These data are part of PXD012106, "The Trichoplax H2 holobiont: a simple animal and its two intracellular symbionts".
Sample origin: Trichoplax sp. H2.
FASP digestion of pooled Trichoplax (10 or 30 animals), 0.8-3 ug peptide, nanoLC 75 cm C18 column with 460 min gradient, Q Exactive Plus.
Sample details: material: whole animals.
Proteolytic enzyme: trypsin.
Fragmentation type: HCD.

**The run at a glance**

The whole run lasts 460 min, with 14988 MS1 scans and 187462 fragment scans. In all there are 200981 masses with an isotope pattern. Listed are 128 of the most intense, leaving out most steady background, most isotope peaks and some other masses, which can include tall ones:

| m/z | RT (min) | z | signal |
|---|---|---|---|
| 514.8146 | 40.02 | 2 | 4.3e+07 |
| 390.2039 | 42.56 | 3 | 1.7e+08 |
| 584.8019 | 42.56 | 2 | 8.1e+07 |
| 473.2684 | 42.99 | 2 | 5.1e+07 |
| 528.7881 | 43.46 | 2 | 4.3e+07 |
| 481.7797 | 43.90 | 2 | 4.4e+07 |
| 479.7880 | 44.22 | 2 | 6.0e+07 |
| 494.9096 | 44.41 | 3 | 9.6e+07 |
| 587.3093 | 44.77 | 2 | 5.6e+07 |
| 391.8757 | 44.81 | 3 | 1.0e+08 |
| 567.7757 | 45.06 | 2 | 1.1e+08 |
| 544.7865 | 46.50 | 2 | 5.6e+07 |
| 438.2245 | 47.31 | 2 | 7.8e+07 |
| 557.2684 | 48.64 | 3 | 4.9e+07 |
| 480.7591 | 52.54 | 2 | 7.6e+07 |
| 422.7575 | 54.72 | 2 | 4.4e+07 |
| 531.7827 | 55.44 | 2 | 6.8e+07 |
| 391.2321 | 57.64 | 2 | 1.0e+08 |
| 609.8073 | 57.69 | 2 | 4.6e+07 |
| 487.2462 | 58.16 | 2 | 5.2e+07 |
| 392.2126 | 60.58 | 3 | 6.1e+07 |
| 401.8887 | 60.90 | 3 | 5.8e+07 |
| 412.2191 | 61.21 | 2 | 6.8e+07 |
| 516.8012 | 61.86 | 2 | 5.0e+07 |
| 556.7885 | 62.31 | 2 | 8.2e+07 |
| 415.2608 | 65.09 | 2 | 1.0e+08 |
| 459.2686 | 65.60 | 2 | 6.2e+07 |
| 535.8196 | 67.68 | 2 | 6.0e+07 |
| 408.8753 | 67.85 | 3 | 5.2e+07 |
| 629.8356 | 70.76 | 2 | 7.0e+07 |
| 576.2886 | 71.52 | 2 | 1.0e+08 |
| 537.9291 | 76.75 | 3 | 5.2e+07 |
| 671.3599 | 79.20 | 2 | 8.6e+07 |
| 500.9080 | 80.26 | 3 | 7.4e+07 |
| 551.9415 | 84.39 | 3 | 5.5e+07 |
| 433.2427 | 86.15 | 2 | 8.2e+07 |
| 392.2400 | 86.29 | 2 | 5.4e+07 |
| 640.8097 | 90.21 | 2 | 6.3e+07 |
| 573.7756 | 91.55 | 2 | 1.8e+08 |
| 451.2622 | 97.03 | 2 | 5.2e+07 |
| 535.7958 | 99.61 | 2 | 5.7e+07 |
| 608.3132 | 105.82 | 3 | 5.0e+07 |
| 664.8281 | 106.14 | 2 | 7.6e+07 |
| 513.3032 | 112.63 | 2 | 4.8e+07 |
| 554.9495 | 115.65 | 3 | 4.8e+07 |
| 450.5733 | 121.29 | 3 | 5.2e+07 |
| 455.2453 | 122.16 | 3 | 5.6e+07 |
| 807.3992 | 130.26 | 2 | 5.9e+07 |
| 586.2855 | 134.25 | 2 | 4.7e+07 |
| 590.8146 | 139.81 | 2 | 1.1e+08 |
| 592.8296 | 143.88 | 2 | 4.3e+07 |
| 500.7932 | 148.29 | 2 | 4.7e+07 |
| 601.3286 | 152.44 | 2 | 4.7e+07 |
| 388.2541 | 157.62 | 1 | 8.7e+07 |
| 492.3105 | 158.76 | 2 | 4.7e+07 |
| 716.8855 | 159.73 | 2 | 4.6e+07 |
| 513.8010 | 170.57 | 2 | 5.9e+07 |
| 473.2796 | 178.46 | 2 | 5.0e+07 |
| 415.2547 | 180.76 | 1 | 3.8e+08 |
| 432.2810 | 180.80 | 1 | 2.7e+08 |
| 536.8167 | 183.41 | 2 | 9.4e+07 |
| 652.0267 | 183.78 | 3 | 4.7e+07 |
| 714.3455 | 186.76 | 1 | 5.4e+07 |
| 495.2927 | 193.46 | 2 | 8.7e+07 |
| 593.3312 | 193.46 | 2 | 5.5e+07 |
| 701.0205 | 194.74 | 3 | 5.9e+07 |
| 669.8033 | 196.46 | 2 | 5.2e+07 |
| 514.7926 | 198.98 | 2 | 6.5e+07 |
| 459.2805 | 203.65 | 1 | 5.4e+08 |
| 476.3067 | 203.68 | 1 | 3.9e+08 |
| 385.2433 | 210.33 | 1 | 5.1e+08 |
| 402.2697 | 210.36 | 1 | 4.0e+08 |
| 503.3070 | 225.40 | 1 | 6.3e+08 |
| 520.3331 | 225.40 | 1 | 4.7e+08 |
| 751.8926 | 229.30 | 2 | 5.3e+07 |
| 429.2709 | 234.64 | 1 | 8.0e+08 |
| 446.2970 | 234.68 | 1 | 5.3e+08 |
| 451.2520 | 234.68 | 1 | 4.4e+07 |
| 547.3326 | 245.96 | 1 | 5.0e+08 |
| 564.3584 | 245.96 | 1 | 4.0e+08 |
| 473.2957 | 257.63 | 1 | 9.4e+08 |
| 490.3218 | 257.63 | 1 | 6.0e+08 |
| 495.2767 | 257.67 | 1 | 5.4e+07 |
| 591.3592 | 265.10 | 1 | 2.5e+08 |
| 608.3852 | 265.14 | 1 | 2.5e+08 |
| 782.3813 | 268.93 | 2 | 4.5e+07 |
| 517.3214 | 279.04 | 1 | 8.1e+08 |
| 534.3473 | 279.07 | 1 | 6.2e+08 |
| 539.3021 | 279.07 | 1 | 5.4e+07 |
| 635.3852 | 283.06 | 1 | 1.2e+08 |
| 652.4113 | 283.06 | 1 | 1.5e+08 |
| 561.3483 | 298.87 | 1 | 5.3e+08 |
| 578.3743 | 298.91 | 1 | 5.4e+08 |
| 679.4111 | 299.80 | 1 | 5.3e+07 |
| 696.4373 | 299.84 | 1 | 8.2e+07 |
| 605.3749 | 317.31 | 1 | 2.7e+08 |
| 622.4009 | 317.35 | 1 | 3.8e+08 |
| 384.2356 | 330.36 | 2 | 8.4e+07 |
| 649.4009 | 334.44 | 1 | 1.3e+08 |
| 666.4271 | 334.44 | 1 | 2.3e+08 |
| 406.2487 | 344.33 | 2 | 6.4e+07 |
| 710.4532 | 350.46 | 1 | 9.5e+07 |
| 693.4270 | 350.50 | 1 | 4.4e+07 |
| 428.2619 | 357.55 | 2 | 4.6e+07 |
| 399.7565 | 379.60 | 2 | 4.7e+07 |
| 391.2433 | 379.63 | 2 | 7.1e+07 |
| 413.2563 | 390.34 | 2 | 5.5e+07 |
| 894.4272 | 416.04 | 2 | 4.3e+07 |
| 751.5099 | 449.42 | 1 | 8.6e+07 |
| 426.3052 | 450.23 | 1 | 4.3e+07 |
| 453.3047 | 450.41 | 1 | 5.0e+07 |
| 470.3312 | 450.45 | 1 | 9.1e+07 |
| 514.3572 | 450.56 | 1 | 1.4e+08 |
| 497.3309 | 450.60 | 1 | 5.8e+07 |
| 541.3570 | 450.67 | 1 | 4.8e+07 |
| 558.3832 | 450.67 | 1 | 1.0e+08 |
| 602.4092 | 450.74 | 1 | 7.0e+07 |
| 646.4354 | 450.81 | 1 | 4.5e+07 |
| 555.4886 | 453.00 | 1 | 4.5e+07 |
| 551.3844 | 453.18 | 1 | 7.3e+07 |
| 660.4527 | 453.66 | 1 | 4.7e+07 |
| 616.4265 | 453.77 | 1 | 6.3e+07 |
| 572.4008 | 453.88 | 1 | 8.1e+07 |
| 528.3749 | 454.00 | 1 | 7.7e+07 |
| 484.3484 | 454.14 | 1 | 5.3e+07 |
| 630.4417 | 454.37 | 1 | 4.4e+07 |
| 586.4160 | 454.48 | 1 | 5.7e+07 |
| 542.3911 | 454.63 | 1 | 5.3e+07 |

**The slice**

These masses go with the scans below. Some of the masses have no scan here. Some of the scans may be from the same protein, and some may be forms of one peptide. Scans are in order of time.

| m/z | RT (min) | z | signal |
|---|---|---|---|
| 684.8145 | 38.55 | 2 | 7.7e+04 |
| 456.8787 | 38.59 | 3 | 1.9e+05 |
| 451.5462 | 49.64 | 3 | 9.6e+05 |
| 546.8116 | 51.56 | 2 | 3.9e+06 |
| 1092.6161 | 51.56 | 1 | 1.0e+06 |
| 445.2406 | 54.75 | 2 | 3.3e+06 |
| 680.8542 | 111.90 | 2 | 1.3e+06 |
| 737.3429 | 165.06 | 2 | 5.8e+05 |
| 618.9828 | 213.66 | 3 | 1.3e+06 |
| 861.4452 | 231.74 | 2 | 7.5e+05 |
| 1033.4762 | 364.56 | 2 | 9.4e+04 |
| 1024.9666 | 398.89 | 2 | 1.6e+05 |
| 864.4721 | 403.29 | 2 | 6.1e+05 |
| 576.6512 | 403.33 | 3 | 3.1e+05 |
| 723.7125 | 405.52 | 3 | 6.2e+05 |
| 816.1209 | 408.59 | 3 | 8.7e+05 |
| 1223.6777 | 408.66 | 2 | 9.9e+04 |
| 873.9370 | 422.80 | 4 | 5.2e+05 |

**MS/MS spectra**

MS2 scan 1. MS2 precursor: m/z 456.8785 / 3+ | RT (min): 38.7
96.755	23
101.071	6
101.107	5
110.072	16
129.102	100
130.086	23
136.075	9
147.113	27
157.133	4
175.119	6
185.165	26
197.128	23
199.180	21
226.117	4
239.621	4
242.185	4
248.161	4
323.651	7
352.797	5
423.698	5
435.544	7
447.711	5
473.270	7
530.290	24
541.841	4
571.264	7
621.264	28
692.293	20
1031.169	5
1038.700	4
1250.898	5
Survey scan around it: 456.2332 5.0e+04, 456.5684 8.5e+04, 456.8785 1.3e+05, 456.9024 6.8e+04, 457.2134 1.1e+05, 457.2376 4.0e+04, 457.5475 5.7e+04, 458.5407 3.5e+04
Candidate sequences:
  ARDYDAM[+15.9949]GPQTK (99%)
From: RuvB-like helicase (TRIADDRAFT_36940, B3RKS2, Trichoplax adhaerens)
Peak labels:
129.102,y1-H2O
621.264,b5
147.113,y1
530.290,y5
130.086,y1-NH3
692.293,b6
136.075,imm Y
473.270,y4
435.544,parent-CH4SO^3+
101.071,imm Q
101.107,imm K
248.161,y2

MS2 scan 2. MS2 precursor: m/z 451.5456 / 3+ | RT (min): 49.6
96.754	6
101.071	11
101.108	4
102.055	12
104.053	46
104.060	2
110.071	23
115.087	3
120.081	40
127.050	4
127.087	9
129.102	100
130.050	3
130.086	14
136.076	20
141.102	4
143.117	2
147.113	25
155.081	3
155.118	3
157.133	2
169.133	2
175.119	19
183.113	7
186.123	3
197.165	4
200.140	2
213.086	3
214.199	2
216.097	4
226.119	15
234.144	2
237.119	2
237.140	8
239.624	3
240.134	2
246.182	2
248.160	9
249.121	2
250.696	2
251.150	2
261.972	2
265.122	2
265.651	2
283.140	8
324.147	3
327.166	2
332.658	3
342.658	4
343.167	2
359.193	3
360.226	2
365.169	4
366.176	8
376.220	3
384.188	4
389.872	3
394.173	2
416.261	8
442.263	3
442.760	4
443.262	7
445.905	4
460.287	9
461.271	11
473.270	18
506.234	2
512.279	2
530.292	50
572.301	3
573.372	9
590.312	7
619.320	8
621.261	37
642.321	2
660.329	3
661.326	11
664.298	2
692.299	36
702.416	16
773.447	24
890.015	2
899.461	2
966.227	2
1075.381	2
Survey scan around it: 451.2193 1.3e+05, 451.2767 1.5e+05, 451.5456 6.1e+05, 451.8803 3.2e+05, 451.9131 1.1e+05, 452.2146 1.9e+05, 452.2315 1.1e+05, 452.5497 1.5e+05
Compared with scan 1, this peptide measures about 16.00 Da lighter. Recurring here: scan 1's b5, b6, y1, y2, y4 and y5.
Candidate sequences:
  ARDYDAMGPQTK (99%)
From: RuvB-like helicase (TRIADDRAFT_36940, B3RKS2, Trichoplax adhaerens)
Peak labels:
129.102,y1-H2O
530.292,y5
104.053,imm M
621.261,b5
692.299,b6
147.113,y1
136.076,imm Y
473.270,y4
130.086,y1-NH3
661.326,y6
101.071,imm Q
248.160,y2
237.140,y4^2+
283.140,internal GPQ
101.108,imm K
384.188,internal GPQT
376.220,y3
359.193,y3-NH3
327.166,internal PQT
512.279,y5-H2O
506.234,b4
265.651,y5^2+
343.167,b3

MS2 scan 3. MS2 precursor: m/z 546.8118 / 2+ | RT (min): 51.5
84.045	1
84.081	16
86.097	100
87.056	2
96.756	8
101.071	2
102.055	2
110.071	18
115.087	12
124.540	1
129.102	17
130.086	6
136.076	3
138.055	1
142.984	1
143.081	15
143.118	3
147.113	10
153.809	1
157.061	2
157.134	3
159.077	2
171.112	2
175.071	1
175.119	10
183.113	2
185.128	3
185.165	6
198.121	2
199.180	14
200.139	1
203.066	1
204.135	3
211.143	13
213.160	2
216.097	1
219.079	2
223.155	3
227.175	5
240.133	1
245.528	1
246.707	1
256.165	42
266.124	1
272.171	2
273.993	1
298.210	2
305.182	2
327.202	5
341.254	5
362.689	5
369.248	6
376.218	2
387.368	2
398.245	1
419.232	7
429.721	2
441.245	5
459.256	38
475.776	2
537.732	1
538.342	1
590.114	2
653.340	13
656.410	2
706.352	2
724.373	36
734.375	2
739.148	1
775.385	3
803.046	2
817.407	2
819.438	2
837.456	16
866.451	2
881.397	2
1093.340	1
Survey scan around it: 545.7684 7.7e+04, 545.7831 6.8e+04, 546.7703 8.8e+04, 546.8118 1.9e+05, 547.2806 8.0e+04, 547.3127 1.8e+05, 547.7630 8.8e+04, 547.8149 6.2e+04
Candidate sequences:
  AALIAGHPGTGK (99%)
From: RuvB-like helicase (TRIADDRAFT_36940, B3RKS2, Trichoplax adhaerens)
Peak labels:
86.097,imm L/I
256.165,b3
459.256,y5
724.373,y8
110.071,imm H
129.102,y1-H2O
837.456,y9
84.081,imm K-NH3
143.081,b2
199.180,internal LI-CO
653.340,y7
115.087,a2
147.113,y1
419.232,y9^2+
130.086,y1-NH3
369.248,b4
362.689,y8^2+
227.175,internal LI
441.245,y5-H2O
341.254,a4
204.135,y2
157.134,internal AL-CO
185.128,internal AL
305.182,y3
475.776,y10^2+
298.210,internal ALI
819.438,y9-H2O
159.077,internal GT
266.124,internal AGH
216.097,internal GTG

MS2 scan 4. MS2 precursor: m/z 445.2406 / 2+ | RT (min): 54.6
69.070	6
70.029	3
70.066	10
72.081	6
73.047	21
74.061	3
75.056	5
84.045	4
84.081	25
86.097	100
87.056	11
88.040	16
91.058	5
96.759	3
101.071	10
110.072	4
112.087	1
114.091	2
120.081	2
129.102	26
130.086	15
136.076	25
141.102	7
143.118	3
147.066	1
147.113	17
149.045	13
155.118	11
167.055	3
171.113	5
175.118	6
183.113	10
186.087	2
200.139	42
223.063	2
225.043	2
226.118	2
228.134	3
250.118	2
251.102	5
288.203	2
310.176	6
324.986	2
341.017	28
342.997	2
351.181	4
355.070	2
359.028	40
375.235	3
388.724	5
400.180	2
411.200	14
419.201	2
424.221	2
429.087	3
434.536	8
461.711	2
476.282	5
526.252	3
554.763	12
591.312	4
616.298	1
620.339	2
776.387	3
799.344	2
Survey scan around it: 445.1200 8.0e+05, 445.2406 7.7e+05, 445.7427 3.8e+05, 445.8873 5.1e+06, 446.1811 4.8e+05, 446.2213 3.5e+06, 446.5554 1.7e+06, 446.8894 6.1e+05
Candidate sequences:
  IGQDTSLR (99%)
From: RuvB-like helicase (TRIADDRAFT_36940, B3RKS2, Trichoplax adhaerens)
Peak labels:
86.097,imm L/I
88.040,imm D
101.071,imm Q
175.118,y1
171.113,b2
476.282,y4
591.312,y5
84.045,imm Q-NH3
351.181,y6-H2O^2+
143.118,a2
375.235,y3
776.387,y7
74.061,imm T
288.203,y2
112.087,imm R-NH3

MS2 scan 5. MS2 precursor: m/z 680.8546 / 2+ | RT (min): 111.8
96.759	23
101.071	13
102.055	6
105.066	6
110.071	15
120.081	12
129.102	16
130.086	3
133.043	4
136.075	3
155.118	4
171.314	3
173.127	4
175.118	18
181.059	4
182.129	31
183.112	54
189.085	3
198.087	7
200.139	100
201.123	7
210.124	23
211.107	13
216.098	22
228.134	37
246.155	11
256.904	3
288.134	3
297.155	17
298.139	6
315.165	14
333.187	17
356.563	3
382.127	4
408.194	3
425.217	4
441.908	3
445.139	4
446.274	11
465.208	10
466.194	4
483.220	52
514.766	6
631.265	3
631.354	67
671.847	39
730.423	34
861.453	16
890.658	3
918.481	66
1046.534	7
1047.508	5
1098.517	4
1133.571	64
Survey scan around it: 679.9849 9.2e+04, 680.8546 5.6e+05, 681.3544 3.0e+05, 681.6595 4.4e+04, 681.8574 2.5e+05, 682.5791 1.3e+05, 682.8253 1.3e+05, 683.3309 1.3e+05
Candidate sequences:
  QVSQGMVGQLSAR (99%)
From: RuvB-like helicase (TRIADDRAFT_36940, B3RKS2, Trichoplax adhaerens)
Peak labels:
200.139,a2
631.354,y6
918.481,y9
1133.571,y11
183.112,internal LS-H2O
483.220,b5-NH3
671.847,parent-H2O^2+
228.134,b2
730.423,y7
210.124,b2-H2O
216.098,internal SQ
175.118,y1
333.187,y3
297.155,b3-H2O
861.453,y8
315.165,b3
101.071,a1
211.107,b2-NH3
246.155,y2
446.274,y4
198.087,internal SQ-H2O
201.123,internal LS
1046.534,y10
298.139,b3-NH3
514.766,y10-H2O^2+
1098.517,b11-NH3
425.217,b4-H2O
173.127,internal LS-CO
288.134,internal GMV

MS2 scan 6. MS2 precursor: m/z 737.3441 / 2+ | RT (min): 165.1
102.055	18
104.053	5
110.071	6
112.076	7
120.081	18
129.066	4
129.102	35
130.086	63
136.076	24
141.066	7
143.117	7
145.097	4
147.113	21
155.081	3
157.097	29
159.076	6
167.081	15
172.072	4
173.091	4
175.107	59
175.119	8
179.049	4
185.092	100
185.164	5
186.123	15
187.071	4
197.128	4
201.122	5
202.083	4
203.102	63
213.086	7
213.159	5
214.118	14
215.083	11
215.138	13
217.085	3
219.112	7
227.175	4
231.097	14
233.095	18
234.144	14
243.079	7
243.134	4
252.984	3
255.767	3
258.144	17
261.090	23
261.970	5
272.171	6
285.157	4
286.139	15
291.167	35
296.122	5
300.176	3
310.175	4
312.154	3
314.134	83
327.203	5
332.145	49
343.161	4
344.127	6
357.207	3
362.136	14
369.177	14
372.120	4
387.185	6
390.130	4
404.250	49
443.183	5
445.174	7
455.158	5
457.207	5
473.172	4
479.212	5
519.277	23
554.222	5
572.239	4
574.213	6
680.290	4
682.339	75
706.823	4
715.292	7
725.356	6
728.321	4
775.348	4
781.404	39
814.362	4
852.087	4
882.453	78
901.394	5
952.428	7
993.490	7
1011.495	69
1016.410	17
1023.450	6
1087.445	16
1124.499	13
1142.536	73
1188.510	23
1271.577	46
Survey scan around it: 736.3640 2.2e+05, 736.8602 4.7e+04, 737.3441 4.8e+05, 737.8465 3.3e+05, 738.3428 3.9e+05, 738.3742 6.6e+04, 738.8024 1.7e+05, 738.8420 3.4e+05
Candidate sequences:
  TTEMETVYDLGSK (99%)
From: RuvB-like helicase (TRIADDRAFT_36940, B3RKS2, Trichoplax adhaerens)
Peak labels:
185.092,b2-H2O
314.134,b3-H2O
882.453,y8
682.339,y6
1142.536,y10
1011.495,y9
203.102,b2
130.086,y1-NH3
175.107,a2
332.145,b3
404.250,y4
1271.577,y11
781.404,y7
291.167,y3
129.102,y1-H2O
136.076,imm Y
261.090,internal EM
519.277,y5
147.113,y1
102.055,imm E
233.095,internal EM-CO
258.144,internal LGS
286.139,internal DLG
231.097,internal TE
362.136,internal TEM
234.144,y2
445.174,b4-H2O
243.079,internal EM-H2O
213.086,internal TE-H2O
993.490,y9-H2O
574.213,b5-H2O
344.127,internal TEM-H2O
479.212,internal TVYD
201.122,internal TV
104.053,imm M
390.130,internal EME
372.120,internal EME-H2O

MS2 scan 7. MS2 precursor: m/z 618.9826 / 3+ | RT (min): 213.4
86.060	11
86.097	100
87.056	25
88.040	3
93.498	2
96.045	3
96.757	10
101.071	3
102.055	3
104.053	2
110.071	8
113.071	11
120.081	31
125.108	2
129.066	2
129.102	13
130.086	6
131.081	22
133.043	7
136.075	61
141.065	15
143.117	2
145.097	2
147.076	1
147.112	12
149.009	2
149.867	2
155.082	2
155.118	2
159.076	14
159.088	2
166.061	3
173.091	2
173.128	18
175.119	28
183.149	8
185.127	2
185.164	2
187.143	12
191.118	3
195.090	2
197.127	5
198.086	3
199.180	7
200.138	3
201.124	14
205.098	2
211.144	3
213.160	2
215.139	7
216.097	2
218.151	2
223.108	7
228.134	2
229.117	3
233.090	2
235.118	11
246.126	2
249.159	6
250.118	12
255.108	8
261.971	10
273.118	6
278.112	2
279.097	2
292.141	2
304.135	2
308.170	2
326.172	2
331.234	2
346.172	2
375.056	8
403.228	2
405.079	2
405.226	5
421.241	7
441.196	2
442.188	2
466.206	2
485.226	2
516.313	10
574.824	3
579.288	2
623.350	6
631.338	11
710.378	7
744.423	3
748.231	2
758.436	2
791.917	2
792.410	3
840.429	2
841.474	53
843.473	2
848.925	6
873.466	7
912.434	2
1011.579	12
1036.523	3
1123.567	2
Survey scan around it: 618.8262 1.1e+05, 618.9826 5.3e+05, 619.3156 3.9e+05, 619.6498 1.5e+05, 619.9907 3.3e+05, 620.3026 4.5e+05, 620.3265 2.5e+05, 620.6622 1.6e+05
Candidate sequences:
  GTNYSSPHGIPIDLLDR (99%)
From: RuvB-like helicase (TRIADDRAFT_36940, B3RKS2, Trichoplax adhaerens)
Peak labels:
86.097,imm L/I
136.075,imm Y
841.474,y7
175.119,y1
87.056,imm N
131.081,a2
141.065,b2-H2O
201.124,internal ID-CO
159.076,b2
1011.579,y9
250.118,internal NY-CO
631.338,y5
235.118,internal PH
516.313,y4
183.149,internal IP-CO
110.071,imm H
255.108,b3-H2O
421.241,y7^2+
710.378,y13^2+
623.350,y11^2+
273.118,b3
405.226,internal PHGI
744.423,y6
211.144,internal IP
88.040,imm D
198.086,internal TN-H2O
229.117,internal ID
574.824,y10^2+
442.188,b9-H2O^2+
403.228,y3
326.172,internal PID
292.141,internal PHG
791.917,y14^2+
216.097,internal TN
278.112,internal NY
308.170,internal HGI

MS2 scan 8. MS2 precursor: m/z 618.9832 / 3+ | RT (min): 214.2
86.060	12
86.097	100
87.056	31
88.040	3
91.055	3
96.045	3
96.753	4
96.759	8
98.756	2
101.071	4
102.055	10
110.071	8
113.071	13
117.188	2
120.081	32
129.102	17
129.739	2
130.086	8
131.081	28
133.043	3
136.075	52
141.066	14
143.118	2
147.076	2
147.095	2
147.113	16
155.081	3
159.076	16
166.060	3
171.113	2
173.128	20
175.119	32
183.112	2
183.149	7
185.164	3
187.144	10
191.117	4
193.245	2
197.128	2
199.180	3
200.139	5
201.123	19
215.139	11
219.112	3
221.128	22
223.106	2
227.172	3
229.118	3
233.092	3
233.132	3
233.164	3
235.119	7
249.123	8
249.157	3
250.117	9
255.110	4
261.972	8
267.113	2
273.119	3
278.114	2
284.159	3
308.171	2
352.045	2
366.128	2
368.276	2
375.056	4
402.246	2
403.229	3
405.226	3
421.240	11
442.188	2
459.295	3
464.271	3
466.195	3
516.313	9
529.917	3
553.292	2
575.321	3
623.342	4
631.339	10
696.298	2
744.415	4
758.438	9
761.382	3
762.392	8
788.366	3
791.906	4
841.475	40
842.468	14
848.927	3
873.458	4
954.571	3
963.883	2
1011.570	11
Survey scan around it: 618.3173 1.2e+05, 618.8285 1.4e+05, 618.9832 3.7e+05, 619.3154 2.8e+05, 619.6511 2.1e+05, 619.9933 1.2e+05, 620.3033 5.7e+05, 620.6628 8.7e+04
Same precursor as scan 7. Shared peaks include that scan's y4, y5, y6, y7, y7^2+, y9, y11^2+ and y14^2+.
Candidate sequences:
  GTNYSSPHGIPIDLLDR (99%)
From: RuvB-like helicase (TRIADDRAFT_36940, B3RKS2, Trichoplax adhaerens)
Peak labels:
86.097,imm L/I
136.075,imm Y
841.475,y7
175.119,y1
87.056,imm N
131.081,a2
201.123,internal ID-CO
159.076,b2
141.066,b2-H2O
1011.570,y9
421.240,y7^2+
631.339,y5
250.117,internal NY-CO
516.313,y4
110.071,imm H
235.119,internal PH
623.342,y11^2+
791.906,y14^2+
255.110,b3-H2O
744.415,y6
273.119,b3
848.927,y15^2+
403.229,y3
405.226,internal PHGI
466.195,internal TNYS
88.040,imm D
229.118,internal ID
954.571,y8
308.171,internal HGI
143.118,internal GI-CO
278.114,internal NY
442.188,b9-H2O^2+
171.113,internal GI

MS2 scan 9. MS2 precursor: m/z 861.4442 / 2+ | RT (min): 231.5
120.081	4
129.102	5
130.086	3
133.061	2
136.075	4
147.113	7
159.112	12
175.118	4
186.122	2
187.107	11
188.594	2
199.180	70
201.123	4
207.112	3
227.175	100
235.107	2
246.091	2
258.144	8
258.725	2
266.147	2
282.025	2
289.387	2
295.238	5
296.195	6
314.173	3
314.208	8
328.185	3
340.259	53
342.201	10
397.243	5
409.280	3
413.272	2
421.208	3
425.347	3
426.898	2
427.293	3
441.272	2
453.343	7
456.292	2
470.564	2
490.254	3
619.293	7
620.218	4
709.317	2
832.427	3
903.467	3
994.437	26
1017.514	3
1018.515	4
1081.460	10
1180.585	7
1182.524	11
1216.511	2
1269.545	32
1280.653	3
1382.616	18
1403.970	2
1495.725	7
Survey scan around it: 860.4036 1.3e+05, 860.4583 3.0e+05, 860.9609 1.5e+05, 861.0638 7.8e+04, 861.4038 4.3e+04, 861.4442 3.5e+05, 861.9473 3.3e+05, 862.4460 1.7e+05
Candidate sequences:
  LLIISTSPYDEDEVK (99%)
From: RuvB-like helicase (TRIADDRAFT_36940, B3RKS2, Trichoplax adhaerens)
Peak labels:
227.175,b2
199.180,a2
340.259,b3
1269.545,y11
994.437,y8
1182.524,y10
1081.460,y9
314.208,internal IIS
1495.725,y13
619.293,y5
147.113,y1
453.343,b4
296.195,internal IIS-H2O
129.102,y1-H2O
201.123,internal IS
620.218,internal PYDED
136.075,imm Y
425.347,a4
427.293,internal LIIS
490.254,y4
130.086,y1-NH3

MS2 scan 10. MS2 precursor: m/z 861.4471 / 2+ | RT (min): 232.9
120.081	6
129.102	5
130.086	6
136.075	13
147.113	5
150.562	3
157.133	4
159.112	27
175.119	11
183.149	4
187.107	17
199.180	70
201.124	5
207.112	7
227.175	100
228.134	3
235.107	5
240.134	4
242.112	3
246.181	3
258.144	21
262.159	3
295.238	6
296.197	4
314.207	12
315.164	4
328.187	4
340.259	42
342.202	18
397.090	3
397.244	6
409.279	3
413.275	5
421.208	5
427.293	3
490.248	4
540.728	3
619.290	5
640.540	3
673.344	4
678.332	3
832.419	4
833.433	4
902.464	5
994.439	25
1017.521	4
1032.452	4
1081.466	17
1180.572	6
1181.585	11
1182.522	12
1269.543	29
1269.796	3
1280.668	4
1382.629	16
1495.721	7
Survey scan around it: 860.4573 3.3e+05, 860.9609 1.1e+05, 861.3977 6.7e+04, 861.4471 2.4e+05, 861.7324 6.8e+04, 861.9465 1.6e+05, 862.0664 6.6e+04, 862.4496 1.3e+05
The same precursor as scan 9. Shared peaks include that scan's y1, y4, y5, y8, y9, y10, y11 and y13.
Candidate sequences:
  LLIISTSPYDEDEVK (99%)
From: RuvB-like helicase (TRIADDRAFT_36940, B3RKS2, Trichoplax adhaerens)
Peak labels:
227.175,b2
199.180,a2
340.259,b3
1269.543,y11
994.439,y8
1081.466,y9
1382.629,y12
136.075,imm Y
314.207,internal IIS
1182.522,y10
1495.721,y13
130.086,y1-NH3
147.113,y1
619.290,y5
201.124,internal IS
129.102,y1-H2O
296.197,internal IIS-H2O
490.248,y4
246.181,y2
427.293,internal LIIS

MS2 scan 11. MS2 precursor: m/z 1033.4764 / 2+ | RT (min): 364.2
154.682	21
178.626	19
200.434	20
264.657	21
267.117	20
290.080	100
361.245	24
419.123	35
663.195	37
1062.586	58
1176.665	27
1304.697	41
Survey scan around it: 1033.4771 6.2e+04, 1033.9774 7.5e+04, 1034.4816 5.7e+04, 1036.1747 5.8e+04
Candidate sequences:
  C[+57.0215]EEEDVEISEDALSVLTK (90%)
From: RuvB-like helicase (TRIADDRAFT_36940, B3RKS2, Trichoplax adhaerens)
Peak labels:
290.080,b2
1304.697,y12
663.195,b5
419.123,b3
361.245,y3

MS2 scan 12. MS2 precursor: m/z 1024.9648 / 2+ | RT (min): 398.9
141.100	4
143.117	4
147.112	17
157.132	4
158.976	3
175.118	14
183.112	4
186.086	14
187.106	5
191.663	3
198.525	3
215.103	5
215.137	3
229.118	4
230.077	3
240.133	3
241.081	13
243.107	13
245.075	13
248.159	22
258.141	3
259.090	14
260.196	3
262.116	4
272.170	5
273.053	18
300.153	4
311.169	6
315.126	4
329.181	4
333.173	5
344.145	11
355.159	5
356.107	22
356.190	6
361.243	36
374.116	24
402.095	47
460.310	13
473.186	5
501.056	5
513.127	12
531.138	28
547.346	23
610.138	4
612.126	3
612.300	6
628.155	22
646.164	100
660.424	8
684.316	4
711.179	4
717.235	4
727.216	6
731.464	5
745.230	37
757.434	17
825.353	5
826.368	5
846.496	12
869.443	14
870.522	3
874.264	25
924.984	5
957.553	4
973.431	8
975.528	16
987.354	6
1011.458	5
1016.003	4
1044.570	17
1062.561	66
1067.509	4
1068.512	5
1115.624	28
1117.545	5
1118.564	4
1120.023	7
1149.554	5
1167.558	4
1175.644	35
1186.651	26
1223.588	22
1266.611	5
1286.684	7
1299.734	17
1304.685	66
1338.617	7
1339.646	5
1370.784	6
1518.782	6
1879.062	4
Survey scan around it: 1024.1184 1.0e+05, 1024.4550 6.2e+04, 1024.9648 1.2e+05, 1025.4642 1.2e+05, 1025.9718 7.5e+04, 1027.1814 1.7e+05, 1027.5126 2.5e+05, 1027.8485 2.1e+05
Against scan 11, the neutral mass is about 17.02 Da lighter. Shared peaks include scan 11's y3 and y12. Shifted by that mass: that scan's b2 to 273.053, b3 to 402.095, b5 to 646.164.
Candidate sequences:
  C[+39.9949]EEEDVEISEDALSVLTK (75%)
  other (25%)
From: RuvB-like helicase (TRIADDRAFT_36940, B3RKS2, Trichoplax adhaerens), if the peptide is right
Peak labels:
646.164,b5
1062.561,y10
1304.685,y12
402.095,b3
745.230,b6
361.243,y3
1175.644,y11
531.138,b4
874.264,b7
374.116,internal EED
547.346,y5
248.159,y2
628.155,b5-H2O
356.107,internal EED-H2O
273.053,b2
147.112,y1
975.528,y9
259.090,internal EE
241.081,internal EE-H2O
245.075,internal ED
460.310,y4
513.127,b4-H2O
846.496,y8
344.145,internal EDV
660.424,y6
1286.684,y12-H2O
727.216,b6-H2O
1518.782,y14
987.354,b8
731.464,y7
187.106,internal SV
215.103,internal DV
473.186,internal EEDV
300.153,internal DAL
717.235,a6
229.118,internal VE
215.137,internal LT

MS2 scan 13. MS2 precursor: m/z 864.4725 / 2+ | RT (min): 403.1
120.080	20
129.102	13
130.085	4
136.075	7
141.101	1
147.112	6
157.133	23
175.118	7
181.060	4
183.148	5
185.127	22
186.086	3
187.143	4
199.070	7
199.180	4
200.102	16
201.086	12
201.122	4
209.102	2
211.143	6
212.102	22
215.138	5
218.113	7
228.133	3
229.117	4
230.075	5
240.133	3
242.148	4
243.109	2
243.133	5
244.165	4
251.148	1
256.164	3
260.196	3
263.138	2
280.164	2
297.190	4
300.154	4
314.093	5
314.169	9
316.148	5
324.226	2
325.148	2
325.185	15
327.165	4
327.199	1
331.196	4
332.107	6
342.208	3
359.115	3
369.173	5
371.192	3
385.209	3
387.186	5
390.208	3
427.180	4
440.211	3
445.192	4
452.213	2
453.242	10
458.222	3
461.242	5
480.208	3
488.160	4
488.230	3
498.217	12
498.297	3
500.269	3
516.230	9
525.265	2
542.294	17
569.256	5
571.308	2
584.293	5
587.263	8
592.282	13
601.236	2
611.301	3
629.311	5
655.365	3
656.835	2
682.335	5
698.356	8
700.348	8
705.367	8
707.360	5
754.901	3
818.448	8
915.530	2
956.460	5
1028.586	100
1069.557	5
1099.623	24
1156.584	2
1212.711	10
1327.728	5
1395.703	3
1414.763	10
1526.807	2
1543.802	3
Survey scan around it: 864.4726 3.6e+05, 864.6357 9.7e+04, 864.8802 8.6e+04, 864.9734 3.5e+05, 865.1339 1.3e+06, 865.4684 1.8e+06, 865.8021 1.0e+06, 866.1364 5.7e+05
Candidate sequences:
  ALESDLAPILIMATNR (99%)
From: RuvB-like helicase (TRIADDRAFT_36940, B3RKS2, Trichoplax adhaerens)
Peak labels:
1028.586,y9
1099.623,y10
157.133,a2
185.127,b2
592.282,y5
498.217,b5-H2O
1414.763,y13
1212.711,y11
516.230,b5
314.169,b3
705.367,y6
700.348,b7
818.448,y7
175.118,y1
332.107,internal ESD
211.143,internal PI
387.186,internal SDLA
183.148,internal PI-CO
682.335,b7-H2O
1327.728,y12
461.242,y4
316.148,internal SDL
629.311,b6
215.138,internal LE-CO
243.133,internal LE
229.117,internal DL
445.192,internal LESD
201.122,internal DL-CO
300.154,internal DLA
1543.802,y14
655.365,y12-H2O^2+
390.208,y3
611.301,b6-H2O
488.230,a5
324.226,internal PIL

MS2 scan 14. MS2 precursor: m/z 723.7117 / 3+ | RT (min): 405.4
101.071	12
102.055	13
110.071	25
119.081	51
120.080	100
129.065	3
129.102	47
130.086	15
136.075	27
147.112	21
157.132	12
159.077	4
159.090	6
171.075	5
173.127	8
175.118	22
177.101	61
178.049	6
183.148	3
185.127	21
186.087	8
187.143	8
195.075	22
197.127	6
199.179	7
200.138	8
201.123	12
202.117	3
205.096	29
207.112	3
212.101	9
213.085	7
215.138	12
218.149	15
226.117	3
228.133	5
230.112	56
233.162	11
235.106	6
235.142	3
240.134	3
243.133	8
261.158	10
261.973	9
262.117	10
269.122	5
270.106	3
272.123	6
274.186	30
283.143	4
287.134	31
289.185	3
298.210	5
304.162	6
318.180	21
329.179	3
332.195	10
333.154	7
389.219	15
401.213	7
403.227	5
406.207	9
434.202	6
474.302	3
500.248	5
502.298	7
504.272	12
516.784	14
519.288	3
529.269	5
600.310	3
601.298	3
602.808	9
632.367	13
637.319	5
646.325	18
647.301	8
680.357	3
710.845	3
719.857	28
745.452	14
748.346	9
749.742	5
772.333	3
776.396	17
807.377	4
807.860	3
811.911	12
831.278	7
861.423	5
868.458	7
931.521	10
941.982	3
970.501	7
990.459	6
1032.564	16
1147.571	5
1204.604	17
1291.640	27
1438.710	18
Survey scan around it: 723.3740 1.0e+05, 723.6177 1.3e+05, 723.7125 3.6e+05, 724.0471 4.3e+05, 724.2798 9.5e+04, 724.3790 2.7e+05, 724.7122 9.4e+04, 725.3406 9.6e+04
Candidate sequences:
  TQGFLALFSGDTGEIKTEVR (99%)
From: RuvB-like helicase (TRIADDRAFT_36940, B3RKS2, Trichoplax adhaerens)
Peak labels:
120.080,imm F
177.101,internal GF-CO
230.112,b2
287.134,b3
274.186,y2
205.096,internal GF
719.857,y13^2+
1291.640,y12
175.118,y1
185.127,internal LA
318.180,internal GFL
1438.710,y13
646.325,y12^2+
776.396,y14^2+
1204.604,y11
1032.564,y9
516.784,y9^2+
745.452,y6
632.367,y5
102.055,imm E
215.138,internal EI-CO
811.911,y15^2+
157.132,internal LA-CO
101.071,imm Q
504.272,y4
233.162,internal FL-CO
332.195,internal FLA
261.158,internal FL
931.521,y8
602.808,y11^2+
212.101,b2-H2O
406.207,a4
243.133,internal EI
186.087,internal QG
213.085,b2-NH3
868.458,y16^2+
970.501,y18^2+
333.154,internal QGF
235.106,internal FS
434.202,b4
298.210,internal LAL
269.122,b3-H2O
529.269,b5-H2O
637.319,y12-H2O^2+
403.227,y3
159.077,internal TG
270.106,b3-NH3
600.310,b6-H2O
710.845,y13-H2O^2+
601.298,b6-NH3
202.117,y3^2+
941.982,y17^2+
207.112,internal FS-CO

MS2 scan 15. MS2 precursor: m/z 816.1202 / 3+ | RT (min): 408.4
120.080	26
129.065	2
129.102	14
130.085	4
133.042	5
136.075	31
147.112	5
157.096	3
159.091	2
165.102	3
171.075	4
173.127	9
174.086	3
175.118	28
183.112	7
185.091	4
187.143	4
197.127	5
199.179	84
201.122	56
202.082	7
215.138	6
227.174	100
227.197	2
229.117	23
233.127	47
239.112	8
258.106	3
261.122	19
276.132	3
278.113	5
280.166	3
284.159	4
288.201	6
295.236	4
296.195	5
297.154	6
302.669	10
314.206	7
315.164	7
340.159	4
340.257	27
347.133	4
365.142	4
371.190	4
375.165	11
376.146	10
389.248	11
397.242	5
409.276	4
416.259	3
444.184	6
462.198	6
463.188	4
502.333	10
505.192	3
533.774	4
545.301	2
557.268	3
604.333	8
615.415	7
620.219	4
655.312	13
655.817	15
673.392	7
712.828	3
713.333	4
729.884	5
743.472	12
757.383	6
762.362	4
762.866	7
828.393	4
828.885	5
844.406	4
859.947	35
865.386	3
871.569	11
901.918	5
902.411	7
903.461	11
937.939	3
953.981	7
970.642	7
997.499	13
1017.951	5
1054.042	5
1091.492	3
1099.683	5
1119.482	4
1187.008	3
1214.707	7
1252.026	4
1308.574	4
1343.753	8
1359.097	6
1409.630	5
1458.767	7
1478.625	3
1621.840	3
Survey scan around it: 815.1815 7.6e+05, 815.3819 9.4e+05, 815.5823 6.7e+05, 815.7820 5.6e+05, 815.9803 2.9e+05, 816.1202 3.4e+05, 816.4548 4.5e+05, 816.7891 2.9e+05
Against scan 10, the neutral mass is about 724.46 Da heavier. The peaks in common include scan 10's b2 and b3. Moved by the same mass: scan 10's y1 to 871.569 (y7 here), y2 to 970.642 (y8 here), y4 to 1214.707 (y10 here), y5 to 1343.753 (y11 here).
Candidate sequences:
  LLIISTSPYDEDEVKQILTIR (99%)
From: RuvB-like helicase (TRIADDRAFT_36940, B3RKS2, Trichoplax adhaerens)
Peak labels:
227.174,b2
199.179,a2
201.122,internal IS
233.127,internal PY-CO
859.947,y14^2+
136.075,imm Y
175.118,y1
340.257,b3
229.117,internal EV
261.122,internal PY
997.499,y17^2+
743.472,y6
903.461,y15^2+
871.569,y7
389.248,y3
502.333,y4
376.146,internal PYD
173.127,internal IS-CO
1343.753,y11
1458.767,y12
615.415,y5
183.112,internal IS-H2O
953.981,y16^2+
1214.707,y10
970.642,y8
314.206,internal IIS
215.138,internal LT
288.201,y2
729.884,y12^2+
1099.683,y9
296.195,internal IIS-H2O
197.127,internal LT-H2O
1054.042,y18^2+
185.091,internal SP
620.219,internal PYDED
187.143,internal LT-CO
1621.840,y13
505.192,internal PYDE
157.096,internal SP-CO

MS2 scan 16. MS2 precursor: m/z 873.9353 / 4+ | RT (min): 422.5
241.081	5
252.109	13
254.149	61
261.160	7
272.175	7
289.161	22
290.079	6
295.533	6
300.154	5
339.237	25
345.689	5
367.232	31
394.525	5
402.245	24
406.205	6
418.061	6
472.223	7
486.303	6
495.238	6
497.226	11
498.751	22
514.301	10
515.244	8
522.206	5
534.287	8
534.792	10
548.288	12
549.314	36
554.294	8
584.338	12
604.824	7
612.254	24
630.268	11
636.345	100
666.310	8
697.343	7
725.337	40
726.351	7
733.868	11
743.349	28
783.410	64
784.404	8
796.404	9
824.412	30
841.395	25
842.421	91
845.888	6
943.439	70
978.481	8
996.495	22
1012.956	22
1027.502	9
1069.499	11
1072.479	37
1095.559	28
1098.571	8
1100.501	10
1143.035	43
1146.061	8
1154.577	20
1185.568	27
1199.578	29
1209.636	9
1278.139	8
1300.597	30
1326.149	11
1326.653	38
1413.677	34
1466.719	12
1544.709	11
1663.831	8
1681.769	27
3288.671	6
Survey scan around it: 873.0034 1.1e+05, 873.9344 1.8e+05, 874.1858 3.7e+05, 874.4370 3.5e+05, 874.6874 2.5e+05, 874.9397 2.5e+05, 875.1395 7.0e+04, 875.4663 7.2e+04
Candidate sequences:
  EEGKADIVPGVLFIDEVHMLDIEC[+57.0215]FSFLNR (99%)
From: RuvB-like helicase (TRIADDRAFT_36940, B3RKS2, Trichoplax adhaerens)
Peak labels:
636.345,y5
842.421,b8
943.439,y7
783.410,y6
254.149,internal VPG
1143.035,y18^2+
725.337,b7-H2O
1072.479,y8
549.314,y4
1413.677,y11
367.232,internal IVPG
1300.597,y10
824.412,b8-H2O
1199.578,y19^2+
743.349,b7
1095.559,b11
1185.568,y9
1681.769,y13
841.395,y13^2+
402.245,y3
612.254,b6-H2O
996.495,b10
498.751,b10^2+
289.161,y2
1012.956,y16^2+
1154.577,b21^2+
548.288,b11^2+
630.268,b6
497.226,b5-H2O
1326.149,y22^2+
1544.709,y12
1069.499,y17^2+
514.301,internal PGVLF
1146.061,b21-NH3^2+
978.481,b10-H2O
515.244,b5
261.160,internal LF
604.824,b12^2+
472.223,y7^2+
290.079,internal EC[+57.0215]
300.154,internal ADI
241.081,b2-H2O

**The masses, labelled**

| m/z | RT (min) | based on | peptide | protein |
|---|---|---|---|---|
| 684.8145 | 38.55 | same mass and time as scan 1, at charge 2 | ARDYDAM[+15.9949]GPQTK | RuvB-like helicase (B3RKS2) |
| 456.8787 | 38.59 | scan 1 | ARDYDAM[+15.9949]GPQTK | RuvB-like helicase (B3RKS2) |
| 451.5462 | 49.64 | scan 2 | ARDYDAMGPQTK | RuvB-like helicase (B3RKS2) |
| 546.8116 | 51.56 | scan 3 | AALIAGHPGTGK | RuvB-like helicase (B3RKS2) |
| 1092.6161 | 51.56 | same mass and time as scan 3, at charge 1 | AALIAGHPGTGK | RuvB-like helicase (B3RKS2) |
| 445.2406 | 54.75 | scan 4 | IGQDTSLR | RuvB-like helicase (B3RKS2) |
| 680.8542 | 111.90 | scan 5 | QVSQGMVGQLSAR | RuvB-like helicase (B3RKS2) |
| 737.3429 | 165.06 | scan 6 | TTEMETVYDLGSK | RuvB-like helicase (B3RKS2) |
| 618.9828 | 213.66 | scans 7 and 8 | GTNYSSPHGIPIDLLDR | RuvB-like helicase (B3RKS2) |
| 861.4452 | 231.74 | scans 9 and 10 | LLIISTSPYDEDEVK | RuvB-like helicase (B3RKS2) |
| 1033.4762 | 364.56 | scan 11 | C[+57.0215]EEEDVEISEDALSVLTK | RuvB-like helicase (B3RKS2) |
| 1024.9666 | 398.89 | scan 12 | C[+39.9949]EEEDVEISEDALSVLTK (uncertain) | RuvB-like helicase (B3RKS2), if the peptide is right |
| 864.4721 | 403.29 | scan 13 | ALESDLAPILIMATNR | RuvB-like helicase (B3RKS2) |
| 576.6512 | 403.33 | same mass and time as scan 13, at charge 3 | ALESDLAPILIMATNR | RuvB-like helicase (B3RKS2) |
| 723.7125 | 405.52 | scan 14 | TQGFLALFSGDTGEIKTEVR | RuvB-like helicase (B3RKS2) |
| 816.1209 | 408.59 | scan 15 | LLIISTSPYDEDEVKQILTIR | RuvB-like helicase (B3RKS2) |
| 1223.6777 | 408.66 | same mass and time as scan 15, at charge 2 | LLIISTSPYDEDEVKQILTIR | RuvB-like helicase (B3RKS2) |
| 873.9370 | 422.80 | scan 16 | EEGKADIVPGVLFIDEVHMLDIEC[+57.0215]FSFLNR | RuvB-like helicase (B3RKS2) |

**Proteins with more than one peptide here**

- Scans 1, 2, 3, 4, 5, 6, 7, 8, 9, 10, 11, 13, 14, 15 and 16: 12 peptides of RuvB-like helicase (TRIADDRAFT_36940, B3RKS2, Trichoplax adhaerens). These scans cover residues 42-54, 73-84, 166-178, 213-224, 255-274, 286-331 and 338-401 of its 476 residues. Scan 12 may belong here too.